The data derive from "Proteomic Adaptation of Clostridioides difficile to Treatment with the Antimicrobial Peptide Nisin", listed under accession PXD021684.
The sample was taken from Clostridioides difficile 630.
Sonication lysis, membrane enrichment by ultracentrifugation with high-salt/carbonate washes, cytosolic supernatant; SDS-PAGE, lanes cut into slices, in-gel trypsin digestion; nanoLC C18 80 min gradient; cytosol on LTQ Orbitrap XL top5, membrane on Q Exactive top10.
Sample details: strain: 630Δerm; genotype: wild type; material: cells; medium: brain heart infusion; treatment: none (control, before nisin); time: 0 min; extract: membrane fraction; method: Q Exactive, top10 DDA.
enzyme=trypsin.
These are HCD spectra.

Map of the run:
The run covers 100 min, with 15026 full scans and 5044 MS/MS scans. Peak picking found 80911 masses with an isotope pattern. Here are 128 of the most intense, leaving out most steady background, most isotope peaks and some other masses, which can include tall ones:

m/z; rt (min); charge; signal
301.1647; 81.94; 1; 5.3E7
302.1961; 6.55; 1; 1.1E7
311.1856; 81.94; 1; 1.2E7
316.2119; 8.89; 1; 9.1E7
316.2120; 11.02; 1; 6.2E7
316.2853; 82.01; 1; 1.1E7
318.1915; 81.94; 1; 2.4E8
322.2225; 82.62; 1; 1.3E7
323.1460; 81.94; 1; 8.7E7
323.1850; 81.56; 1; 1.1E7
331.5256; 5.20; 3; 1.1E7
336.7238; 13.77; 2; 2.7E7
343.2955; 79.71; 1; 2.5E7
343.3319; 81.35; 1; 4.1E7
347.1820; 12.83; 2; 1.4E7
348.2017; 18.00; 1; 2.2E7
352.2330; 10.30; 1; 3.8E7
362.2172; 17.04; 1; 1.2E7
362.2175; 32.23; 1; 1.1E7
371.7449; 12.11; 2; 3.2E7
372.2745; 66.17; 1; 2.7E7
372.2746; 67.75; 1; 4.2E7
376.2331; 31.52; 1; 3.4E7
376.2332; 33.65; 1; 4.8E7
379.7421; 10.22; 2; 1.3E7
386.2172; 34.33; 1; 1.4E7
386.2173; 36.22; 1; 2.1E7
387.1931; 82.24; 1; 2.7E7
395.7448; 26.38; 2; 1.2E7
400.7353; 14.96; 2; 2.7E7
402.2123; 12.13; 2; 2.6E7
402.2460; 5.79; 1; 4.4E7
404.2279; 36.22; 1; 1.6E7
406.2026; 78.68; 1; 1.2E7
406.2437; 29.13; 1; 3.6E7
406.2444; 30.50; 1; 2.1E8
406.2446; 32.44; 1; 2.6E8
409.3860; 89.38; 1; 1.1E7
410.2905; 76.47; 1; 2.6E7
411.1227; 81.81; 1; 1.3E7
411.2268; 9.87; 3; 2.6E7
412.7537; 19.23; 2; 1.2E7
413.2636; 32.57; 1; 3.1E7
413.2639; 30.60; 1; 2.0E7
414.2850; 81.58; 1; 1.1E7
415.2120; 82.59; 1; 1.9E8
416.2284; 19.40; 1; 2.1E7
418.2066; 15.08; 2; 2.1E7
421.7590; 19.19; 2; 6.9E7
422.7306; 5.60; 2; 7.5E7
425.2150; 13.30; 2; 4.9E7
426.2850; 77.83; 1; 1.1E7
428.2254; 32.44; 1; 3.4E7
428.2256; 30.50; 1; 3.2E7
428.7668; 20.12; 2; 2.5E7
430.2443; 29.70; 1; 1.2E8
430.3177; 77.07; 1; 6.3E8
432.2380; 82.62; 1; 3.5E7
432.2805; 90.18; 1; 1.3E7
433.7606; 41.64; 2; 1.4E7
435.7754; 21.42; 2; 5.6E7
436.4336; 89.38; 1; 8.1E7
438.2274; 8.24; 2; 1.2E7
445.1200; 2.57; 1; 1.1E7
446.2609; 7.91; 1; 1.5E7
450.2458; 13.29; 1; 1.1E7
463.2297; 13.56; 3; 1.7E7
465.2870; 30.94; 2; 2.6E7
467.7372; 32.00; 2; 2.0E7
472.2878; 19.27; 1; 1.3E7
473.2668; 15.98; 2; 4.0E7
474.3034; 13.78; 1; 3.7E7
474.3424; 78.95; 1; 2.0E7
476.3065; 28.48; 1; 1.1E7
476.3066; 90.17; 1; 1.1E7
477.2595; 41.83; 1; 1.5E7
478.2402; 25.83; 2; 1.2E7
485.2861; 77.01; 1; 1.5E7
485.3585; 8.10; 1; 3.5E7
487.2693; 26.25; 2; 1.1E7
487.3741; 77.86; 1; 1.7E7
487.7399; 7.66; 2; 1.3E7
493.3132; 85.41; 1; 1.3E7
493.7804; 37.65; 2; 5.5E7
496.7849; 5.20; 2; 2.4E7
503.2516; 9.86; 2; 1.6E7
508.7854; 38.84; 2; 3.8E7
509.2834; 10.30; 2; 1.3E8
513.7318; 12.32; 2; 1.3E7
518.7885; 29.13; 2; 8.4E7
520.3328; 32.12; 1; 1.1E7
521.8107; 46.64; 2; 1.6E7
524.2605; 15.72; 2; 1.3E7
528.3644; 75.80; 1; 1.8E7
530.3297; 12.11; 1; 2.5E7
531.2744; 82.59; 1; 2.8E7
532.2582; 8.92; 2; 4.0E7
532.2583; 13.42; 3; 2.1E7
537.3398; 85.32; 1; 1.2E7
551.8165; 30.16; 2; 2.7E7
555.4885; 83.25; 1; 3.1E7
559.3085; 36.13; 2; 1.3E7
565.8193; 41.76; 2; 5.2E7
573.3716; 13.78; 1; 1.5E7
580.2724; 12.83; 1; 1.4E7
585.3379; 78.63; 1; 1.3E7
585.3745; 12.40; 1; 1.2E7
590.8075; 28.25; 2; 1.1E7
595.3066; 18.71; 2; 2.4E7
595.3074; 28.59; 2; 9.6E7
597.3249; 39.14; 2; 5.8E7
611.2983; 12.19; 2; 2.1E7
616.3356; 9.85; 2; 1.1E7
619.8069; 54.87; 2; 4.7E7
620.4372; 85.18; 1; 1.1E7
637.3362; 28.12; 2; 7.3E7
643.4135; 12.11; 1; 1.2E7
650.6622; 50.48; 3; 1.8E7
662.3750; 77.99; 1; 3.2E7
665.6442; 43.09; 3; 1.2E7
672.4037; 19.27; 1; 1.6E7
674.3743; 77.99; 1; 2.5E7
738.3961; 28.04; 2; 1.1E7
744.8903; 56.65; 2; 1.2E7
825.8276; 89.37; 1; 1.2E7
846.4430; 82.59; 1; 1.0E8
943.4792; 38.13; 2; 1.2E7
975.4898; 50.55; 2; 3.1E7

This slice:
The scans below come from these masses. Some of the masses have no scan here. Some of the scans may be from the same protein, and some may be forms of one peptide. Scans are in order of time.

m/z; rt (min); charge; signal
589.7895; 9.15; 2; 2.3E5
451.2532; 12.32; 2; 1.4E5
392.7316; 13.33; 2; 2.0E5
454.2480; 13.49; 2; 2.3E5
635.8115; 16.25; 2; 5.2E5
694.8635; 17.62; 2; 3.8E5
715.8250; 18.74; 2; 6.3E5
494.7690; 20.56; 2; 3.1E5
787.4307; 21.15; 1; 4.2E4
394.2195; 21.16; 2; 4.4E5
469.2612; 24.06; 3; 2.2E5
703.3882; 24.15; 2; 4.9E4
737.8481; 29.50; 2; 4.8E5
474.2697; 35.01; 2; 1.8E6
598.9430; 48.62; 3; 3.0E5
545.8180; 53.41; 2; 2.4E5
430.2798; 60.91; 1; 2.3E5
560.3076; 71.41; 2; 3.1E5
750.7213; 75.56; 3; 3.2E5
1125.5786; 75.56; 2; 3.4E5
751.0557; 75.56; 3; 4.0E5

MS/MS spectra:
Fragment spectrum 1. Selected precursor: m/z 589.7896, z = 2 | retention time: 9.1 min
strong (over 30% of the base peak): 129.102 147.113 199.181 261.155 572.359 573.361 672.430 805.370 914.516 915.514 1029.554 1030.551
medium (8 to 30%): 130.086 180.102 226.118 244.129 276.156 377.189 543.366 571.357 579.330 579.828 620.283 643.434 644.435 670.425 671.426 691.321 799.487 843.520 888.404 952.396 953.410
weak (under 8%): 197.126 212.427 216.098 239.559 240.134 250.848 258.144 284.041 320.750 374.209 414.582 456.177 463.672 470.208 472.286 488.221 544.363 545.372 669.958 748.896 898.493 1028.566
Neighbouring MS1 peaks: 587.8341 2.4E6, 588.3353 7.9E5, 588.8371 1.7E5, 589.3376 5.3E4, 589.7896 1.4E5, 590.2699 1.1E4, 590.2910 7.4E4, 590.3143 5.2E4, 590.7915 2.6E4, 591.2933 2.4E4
Marked peaks:
y1	147.11
y2	276.16
y5	620.28
y6	691.32
y7	805.37
y8	952.40
b3	374.21
y1-H2O	129.10
y1-NH3	130.09
y2-H2O	258.14
y8-CH4SO	888.40
a2	199.18
Sequence: LLM[Oxidation]NANTEEK, probability 0.99
Protein: histidine kinase (CD630_24920, Q182H8)

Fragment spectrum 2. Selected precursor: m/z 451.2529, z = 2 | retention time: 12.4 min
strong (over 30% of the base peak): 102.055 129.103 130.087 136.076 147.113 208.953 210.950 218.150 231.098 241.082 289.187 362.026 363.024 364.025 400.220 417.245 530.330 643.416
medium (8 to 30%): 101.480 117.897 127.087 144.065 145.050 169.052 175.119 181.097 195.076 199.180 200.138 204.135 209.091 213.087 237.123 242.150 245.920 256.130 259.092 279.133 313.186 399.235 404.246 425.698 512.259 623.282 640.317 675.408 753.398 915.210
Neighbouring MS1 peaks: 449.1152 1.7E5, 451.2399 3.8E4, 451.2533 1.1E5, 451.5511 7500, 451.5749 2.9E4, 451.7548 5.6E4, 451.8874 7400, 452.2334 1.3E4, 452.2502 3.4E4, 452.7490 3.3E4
Marked peaks:
y1	147.11
y2	218.15
y3	289.19
y4	417.25
y5	530.33
y6	643.42
b2	259.09
y1-H2O	129.10
y1-NH3	130.09
y2-H2O	200.14
y4-H2O	399.24
y4-NH3	400.22
b2-H2O	241.08
a1	102.06
a2	231.10
int(IQ)	242.15
int(IQA)	313.19
Sequence: EEIIQAAK, probability 0.99
Protein: ABC-type transport system, multidrug-family ATP-binding/permease protein (CD630_28170, Q183Q0)

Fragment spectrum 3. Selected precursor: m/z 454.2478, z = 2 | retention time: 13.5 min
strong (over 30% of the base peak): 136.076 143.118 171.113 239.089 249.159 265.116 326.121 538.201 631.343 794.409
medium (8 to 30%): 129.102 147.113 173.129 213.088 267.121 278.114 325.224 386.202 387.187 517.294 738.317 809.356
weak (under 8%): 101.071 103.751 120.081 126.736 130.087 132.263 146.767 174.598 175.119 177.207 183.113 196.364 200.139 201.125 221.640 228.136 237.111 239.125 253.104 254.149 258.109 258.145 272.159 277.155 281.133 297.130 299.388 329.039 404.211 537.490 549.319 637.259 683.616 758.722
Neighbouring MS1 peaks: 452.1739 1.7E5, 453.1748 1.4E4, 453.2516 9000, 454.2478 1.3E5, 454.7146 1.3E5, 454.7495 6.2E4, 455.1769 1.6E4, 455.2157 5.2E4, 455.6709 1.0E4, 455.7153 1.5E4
Marked peaks:
y1	147.11
y3	404.21
y4	517.29
y5	631.34
y6	794.41
b2	277.16
y1-H2O	129.10
y1-NH3	130.09
y2-H2O	258.15
y3-H2O	386.20
y3-NH3	387.19
a2	249.16
imm(Q)	101.07
imm(Y)	136.08
Sequence: IYNIQEK, probability 0.85
Protein: histidine kinase (CD630_24920, Q182H8)

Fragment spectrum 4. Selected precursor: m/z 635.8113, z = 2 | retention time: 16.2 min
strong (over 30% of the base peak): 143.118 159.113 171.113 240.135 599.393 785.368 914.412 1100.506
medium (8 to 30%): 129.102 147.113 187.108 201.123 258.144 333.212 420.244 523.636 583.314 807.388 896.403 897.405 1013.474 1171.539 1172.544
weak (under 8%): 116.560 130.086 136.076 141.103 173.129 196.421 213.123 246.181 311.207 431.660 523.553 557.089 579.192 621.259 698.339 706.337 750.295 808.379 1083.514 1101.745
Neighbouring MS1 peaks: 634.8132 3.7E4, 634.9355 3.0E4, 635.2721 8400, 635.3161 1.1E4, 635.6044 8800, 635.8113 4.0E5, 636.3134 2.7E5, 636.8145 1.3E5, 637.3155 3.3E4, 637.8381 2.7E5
Marked peaks:
y1	147.11
y2	246.18
y3	333.21
y4	420.24
y5	583.31
y6	698.34
y7	785.37
y8	914.41
y9	1013.47
y10	1100.51
y11	1171.54
b2	171.11
b3	258.14
y1-H2O	129.10
y1-NH3	130.09
y8-H2O	896.40
b3-H2O	240.14
a2	143.12
int(SV-CO)	159.11
int(SV)	187.11
imm(Y)	136.08
y8-H2O M+1	897.41
y11 M+1	1172.54
Sequence: VASVESDYSSVK, probability 0.99
Protein: Pilin protein (CD630_35130, Q181B2)

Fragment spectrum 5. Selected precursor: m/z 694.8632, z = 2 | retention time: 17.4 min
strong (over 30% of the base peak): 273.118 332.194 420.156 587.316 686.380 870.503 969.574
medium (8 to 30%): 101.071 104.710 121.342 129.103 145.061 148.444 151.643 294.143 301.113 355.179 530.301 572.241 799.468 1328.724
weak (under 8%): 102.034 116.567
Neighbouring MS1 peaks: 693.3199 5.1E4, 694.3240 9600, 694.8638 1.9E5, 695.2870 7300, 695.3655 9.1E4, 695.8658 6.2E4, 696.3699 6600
Marked peaks:
y4	332.19
y7	587.32
y8	686.38
y9	799.47
y10	870.50
y11	969.57
b2	145.06
b3	273.12
b4	420.16
y1-H2O	129.10
imm(Q)	101.07
Sequence: SGQM[Oxidation]VAIVGPTGAGK, probability 0.99
Protein: ABC-type transport system, multidrug-family ATP-binding/permease protein (CD630_28170, Q183Q0)

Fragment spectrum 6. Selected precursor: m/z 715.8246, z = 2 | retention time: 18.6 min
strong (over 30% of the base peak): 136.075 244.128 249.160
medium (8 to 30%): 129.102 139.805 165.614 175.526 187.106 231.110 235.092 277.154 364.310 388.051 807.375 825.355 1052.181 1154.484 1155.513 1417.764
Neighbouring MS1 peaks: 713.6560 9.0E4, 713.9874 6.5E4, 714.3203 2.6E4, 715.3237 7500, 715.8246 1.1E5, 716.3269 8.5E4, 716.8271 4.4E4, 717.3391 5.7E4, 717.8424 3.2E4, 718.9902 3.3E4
Marked peaks:
y2	235.09
y7	825.36
y10	1154.48
b2	277.15
b7-NH3	807.38
a2	249.16
int(DK)	244.13
imm(Y)	136.08
Sequence: LYNSQFADKESE, probability 0.65
Protein: ABC-type transport system, multidrug-family ATP-binding/permease protein (CD630_28170, Q183Q0), if the peptide is right

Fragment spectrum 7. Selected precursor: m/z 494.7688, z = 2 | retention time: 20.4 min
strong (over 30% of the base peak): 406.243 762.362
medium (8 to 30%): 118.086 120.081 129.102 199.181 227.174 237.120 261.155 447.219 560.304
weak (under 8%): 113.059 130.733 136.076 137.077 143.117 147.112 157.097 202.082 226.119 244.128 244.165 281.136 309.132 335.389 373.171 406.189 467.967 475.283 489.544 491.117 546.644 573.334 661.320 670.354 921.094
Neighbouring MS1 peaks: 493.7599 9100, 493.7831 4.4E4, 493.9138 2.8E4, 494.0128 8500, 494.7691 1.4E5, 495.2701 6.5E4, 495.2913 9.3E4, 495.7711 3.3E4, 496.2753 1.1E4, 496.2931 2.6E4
Marked peaks:
y1	147.11
y2	261.16
y4	447.22
y5	560.30
y7	762.36
b2	227.17
y1-H2O	129.10
y2-NH3	244.13
y3-NH3	373.17
a2	199.18
Sequence: LLSDIGENK, probability 0.99
Protein: Pilin protein (CD630_35130, Q181B2)

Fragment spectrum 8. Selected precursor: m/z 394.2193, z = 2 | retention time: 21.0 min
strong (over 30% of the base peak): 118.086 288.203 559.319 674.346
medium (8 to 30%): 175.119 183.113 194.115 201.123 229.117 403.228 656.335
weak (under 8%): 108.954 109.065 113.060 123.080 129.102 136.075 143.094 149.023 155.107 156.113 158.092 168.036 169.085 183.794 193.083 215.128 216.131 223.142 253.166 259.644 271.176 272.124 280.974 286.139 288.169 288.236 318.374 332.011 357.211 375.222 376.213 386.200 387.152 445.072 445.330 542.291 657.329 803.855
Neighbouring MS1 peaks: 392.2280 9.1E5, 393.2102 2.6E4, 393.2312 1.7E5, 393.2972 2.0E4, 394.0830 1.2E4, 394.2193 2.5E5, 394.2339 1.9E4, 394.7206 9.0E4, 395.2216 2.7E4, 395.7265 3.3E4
Marked peaks:
y1	175.12
y2	288.20
y3	403.23
y5	559.32
y6	674.35
b2	229.12
b3	286.14
y1-NH3	158.09
y2-NH3	271.18
y3-NH3	386.20
y5-NH3	542.29
y6-H2O	656.34
a2	201.12
int(DGV)	272.12
int(DGVD)	387.15
Sequence: IDGVDIR, probability 0.99
Protein: ABC-type transport system, multidrug-family ATP-binding/permease protein (CD630_28170, Q183Q0)

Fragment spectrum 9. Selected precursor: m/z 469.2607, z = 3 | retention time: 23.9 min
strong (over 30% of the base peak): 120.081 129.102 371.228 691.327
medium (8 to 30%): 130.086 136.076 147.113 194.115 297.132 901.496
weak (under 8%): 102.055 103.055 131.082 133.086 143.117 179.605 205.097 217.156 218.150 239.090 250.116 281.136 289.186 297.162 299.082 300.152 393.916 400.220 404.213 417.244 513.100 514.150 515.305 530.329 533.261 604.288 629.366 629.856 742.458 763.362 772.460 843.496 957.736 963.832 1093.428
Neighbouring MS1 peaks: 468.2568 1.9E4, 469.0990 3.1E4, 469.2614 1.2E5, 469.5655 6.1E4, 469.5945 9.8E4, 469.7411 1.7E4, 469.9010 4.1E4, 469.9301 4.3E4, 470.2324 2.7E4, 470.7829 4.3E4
Relative to scan 2, the neutral mass is about 504.27 Da heavier. Shared peaks include that scan's y1, y2, y3, y4 and y5. Moved by the same mass: scan 2's b2 to 763.36 (b7 here).
Marked peaks:
y1	147.11
y2	218.15
y3	289.19
y4	417.24
y5	530.33
y7	772.46
y8	901.50
y9^2	515.31
y12^2	629.86
b2	205.10
b7	763.36
y1-H2O	129.10
y1-NH3	130.09
y4-NH3	400.22
imm(E)	102.06
imm(F)	120.08
Sequence: FGATKEEIIQAAK, probability 0.99
Protein: ABC-type transport system, multidrug-family ATP-binding/permease protein (CD630_28170, Q183Q0)

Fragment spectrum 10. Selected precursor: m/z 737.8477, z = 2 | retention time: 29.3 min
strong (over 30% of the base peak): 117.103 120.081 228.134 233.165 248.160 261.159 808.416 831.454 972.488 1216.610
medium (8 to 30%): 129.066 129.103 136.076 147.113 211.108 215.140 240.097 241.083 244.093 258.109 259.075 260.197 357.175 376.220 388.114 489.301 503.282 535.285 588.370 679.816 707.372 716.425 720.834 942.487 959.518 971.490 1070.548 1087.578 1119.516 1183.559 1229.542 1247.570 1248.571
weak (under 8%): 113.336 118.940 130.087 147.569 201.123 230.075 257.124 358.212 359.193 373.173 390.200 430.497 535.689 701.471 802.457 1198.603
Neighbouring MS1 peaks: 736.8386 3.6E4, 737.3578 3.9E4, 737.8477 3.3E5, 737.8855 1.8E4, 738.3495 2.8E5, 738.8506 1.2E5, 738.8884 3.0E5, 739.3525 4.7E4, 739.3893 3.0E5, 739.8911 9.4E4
Marked peaks:
y1	147.11
y2	260.20
y4	503.28
y6	707.37
y7	808.42
y8	971.49
y10	1247.57
b2	228.13
b3	357.18
y1-H2O	129.10
y1-NH3	130.09
y10-CH4SO	1183.56
y10-H2O	1229.54
b2-NH3	211.11
imm(F)	120.08
imm(Y)	136.08
y10 M+1	1248.57
Sequence: VQEM[Oxidation]YTGFNEIK, probability 0.99
Protein: ABC-type transport system, multidrug-family ATP-binding/permease protein (CD630_28170, Q183Q0)

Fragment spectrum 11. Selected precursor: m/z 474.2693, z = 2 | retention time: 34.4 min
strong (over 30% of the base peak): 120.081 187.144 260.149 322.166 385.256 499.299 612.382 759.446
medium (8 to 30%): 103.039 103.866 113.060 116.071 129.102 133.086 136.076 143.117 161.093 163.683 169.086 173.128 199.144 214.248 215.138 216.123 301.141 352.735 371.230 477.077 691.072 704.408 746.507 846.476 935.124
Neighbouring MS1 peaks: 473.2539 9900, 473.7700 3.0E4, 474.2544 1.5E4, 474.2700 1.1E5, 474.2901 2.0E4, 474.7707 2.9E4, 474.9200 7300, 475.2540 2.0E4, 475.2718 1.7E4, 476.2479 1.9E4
Marked peaks:
y3	385.26
y4	499.30
y5	612.38
y6	759.45
y7	846.48
a2	161.09
imm(F)	120.08
Sequence: TSFLNPIR, probability 0.99
Protein: histidine kinase (CD630_16890, Q186P7)

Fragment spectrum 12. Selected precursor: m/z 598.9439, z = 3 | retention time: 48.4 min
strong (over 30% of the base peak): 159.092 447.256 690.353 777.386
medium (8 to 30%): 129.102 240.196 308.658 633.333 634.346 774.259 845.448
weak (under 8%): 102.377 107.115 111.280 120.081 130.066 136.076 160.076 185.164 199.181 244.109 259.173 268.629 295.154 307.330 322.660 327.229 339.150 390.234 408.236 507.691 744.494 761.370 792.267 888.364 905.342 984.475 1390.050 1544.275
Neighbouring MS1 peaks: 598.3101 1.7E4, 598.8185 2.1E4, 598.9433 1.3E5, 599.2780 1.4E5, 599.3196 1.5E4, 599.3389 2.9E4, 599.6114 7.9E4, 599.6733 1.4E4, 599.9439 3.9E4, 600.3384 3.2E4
Marked peaks: nothing assigned
Sequence: not identified

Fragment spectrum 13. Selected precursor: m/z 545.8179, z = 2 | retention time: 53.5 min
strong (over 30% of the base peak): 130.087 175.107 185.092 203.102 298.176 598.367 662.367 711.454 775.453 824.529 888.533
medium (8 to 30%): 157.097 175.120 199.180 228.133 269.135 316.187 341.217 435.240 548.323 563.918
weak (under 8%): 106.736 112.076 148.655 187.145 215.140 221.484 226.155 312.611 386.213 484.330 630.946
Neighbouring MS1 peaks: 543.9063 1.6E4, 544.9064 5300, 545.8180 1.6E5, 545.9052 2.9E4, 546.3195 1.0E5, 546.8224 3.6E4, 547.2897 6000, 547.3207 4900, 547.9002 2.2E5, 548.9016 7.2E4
Marked peaks:
y1	175.12
y3	435.24
y4	548.32
y5	662.37
y6	775.45
y7	888.53
b2	203.10
b3	316.19
y5-CH4SO	598.37
y6-CH4SO	711.45
b2-H2O	185.09
b3-H2O	298.18
a2	175.11
int(TL-CO)	187.15
int(TL)	215.14
int(IN)	228.13
int(LIN)	341.22
Sequence: TTLINLLM[Oxidation]R, probability 0.99
Protein: ABC-type transport system, multidrug-family ATP-binding/permease protein (CD630_28170, Q183Q0)

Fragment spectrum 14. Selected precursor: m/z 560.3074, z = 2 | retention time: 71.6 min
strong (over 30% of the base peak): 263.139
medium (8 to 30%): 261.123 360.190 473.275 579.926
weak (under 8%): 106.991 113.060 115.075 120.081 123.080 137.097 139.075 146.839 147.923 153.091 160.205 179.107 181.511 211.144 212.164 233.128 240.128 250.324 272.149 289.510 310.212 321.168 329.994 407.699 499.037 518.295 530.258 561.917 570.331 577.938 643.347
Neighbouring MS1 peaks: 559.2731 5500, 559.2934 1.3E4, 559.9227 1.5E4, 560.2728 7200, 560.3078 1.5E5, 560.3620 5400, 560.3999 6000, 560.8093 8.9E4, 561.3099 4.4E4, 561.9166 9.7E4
Marked peaks: nothing assigned
Sequence: no reliable match

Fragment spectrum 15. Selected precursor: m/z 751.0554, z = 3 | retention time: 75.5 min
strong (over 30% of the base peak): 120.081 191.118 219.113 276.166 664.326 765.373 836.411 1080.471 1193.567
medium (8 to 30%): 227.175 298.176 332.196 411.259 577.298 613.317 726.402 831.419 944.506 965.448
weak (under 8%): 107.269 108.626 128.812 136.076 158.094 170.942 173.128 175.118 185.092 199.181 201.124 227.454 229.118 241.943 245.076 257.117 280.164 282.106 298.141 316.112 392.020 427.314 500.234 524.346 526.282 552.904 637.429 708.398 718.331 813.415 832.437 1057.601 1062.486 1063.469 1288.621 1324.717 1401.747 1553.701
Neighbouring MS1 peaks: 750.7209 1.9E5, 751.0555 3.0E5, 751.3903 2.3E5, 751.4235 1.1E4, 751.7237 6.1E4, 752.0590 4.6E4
Marked peaks:
y1	175.12
y2	276.17
y5	577.30
y6	664.33
y7	765.37
y8	836.41
y9	965.45
y10	1080.47
y11	1193.57
b2	219.11
b3	332.20
b7	718.33
b8	831.42
b9	944.51
b10	1057.60
y1-NH3	158.09
y10-H2O	1062.49
y10-NH3	1063.47
y12-H2O	1288.62
y13-H2O	1401.75
b8-H2O	813.42
a2	191.12
int(IS-CO)	173.13
int(PS)	185.09
int(IL-CO)	199.18
int(IS)	201.12
int(IL)	227.18
int(LD)	229.12
int(DE)	245.08
int(PSI-H2O)	280.16
int(PSI)	298.18
int(DEA)	316.11
int(PSIL)	411.26
int(PSILI)	524.35
int(PSILIL)	637.43
imm(F)	120.08
Sequence: AFISDPSILILDEATSSVDTR at M+1, probability 0.99
Protein: ABC-type transport system, multidrug-family ATP-binding/permease protein (CD630_28170, Q183Q0)

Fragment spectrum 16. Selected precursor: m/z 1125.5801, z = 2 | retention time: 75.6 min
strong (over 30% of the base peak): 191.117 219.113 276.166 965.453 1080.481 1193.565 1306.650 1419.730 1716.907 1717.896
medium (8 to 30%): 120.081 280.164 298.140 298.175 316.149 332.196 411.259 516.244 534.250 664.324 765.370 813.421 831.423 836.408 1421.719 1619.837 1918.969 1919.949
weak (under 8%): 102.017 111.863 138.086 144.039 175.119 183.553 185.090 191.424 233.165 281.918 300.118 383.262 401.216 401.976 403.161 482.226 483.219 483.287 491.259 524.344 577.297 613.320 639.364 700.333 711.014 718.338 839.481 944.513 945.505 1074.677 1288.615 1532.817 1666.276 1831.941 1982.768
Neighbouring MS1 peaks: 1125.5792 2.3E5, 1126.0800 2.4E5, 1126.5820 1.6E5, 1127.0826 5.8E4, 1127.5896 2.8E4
Marked peaks:
y1	175.12
y2	276.17
y5	577.30
y6	664.32
y7	765.37
y8	836.41
y9	965.45
y10	1080.48
y11	1193.57
y12	1306.65
y13	1419.73
y14	1532.82
y15	1619.84
y16	1716.91
y17	1831.94
y18	1918.97
b2	219.11
b3	332.20
b5	534.25
b7	718.34
b8	831.42
b9	944.51
b4-H2O	401.22
b5-H2O	516.24
b7-H2O	700.33
b8-H2O	813.42
a2	191.12
int(PS)	185.09
int(PSI-H2O)	280.16
int(ISD-H2O)	298.14
int(PSI)	298.18
int(SDP)	300.12
int(ISD)	316.15
int(PSIL)	411.26
int(PSILI)	524.34
imm(F)	120.08
y16 M+1	1717.90
Sequence: AFISDPSILILDEATSSVDTR, probability 0.99
Protein: ABC-type transport system, multidrug-family ATP-binding/permease protein (CD630_28170, Q183Q0)

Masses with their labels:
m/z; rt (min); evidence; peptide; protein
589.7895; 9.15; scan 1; LLM[Oxidation]NANTEEK; histidine kinase (Q182H8)
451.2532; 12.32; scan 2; EEIIQAAK; ABC-type transport system, multidrug-family ATP-binding/permease protein (Q183Q0)
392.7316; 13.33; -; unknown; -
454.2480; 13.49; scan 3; IYNIQEK; histidine kinase (Q182H8)
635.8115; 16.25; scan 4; VASVESDYSSVK; Pilin protein (Q181B2)
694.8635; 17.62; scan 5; SGQM[Oxidation]VAIVGPTGAGK; ABC-type transport system, multidrug-family ATP-binding/permease protein (Q183Q0)
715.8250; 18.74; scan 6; LYNSQFADKESE (uncertain); ABC-type transport system, multidrug-family ATP-binding/permease protein (Q183Q0), if the peptide is right
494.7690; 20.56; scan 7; LLSDIGENK; Pilin protein (Q181B2)
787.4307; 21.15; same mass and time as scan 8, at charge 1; IDGVDIR; ABC-type transport system, multidrug-family ATP-binding/permease protein (Q183Q0)
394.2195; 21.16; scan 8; IDGVDIR; ABC-type transport system, multidrug-family ATP-binding/permease protein (Q183Q0)
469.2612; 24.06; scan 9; FGATKEEIIQAAK; ABC-type transport system, multidrug-family ATP-binding/permease protein (Q183Q0)
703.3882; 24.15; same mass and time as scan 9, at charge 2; FGATKEEIIQAAK; ABC-type transport system, multidrug-family ATP-binding/permease protein (Q183Q0)
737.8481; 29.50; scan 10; VQEM[Oxidation]YTGFNEIK; ABC-type transport system, multidrug-family ATP-binding/permease protein (Q183Q0)
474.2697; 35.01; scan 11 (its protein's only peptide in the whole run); TSFLNPIR; histidine kinase (Q186P7) (rests on one peptide)
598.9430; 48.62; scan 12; unknown; -
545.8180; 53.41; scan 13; TTLINLLM[Oxidation]R; ABC-type transport system, multidrug-family ATP-binding/permease protein (Q183Q0)
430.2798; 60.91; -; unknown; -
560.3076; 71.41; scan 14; unknown; -
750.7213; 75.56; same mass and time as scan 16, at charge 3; AFISDPSILILDEATSSVDTR; ABC-type transport system, multidrug-family ATP-binding/permease protein (Q183Q0)
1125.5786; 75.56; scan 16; AFISDPSILILDEATSSVDTR; ABC-type transport system, multidrug-family ATP-binding/permease protein (Q183Q0)
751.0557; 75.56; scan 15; AFISDPSILILDEATSSVDTR at M+1; ABC-type transport system, multidrug-family ATP-binding/permease protein (Q183Q0)

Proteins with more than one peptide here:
- Scans 1 and 3: 2 peptides of histidine kinase (CD630_24920, Q182H8). These scans cover residues 567-576 and 896-902 of its 912 residues.
- Scans 2, 5, 8, 9, 10, 13, 15 and 16: 7 peptides of ABC-type transport system, multidrug-family ATP-binding/permease protein (CD630_28170, Q183Q0). These scans cover residues 217-228, 379-402, 413-419, 453-465 and 504-524 of its 596 residues. Scan 6 may belong here too.
- Scans 4 and 7: 2 peptides of Pilin protein (CD630_35130, Q181B2). These scans cover residues 42-53 and 126-134 of its 171 residues.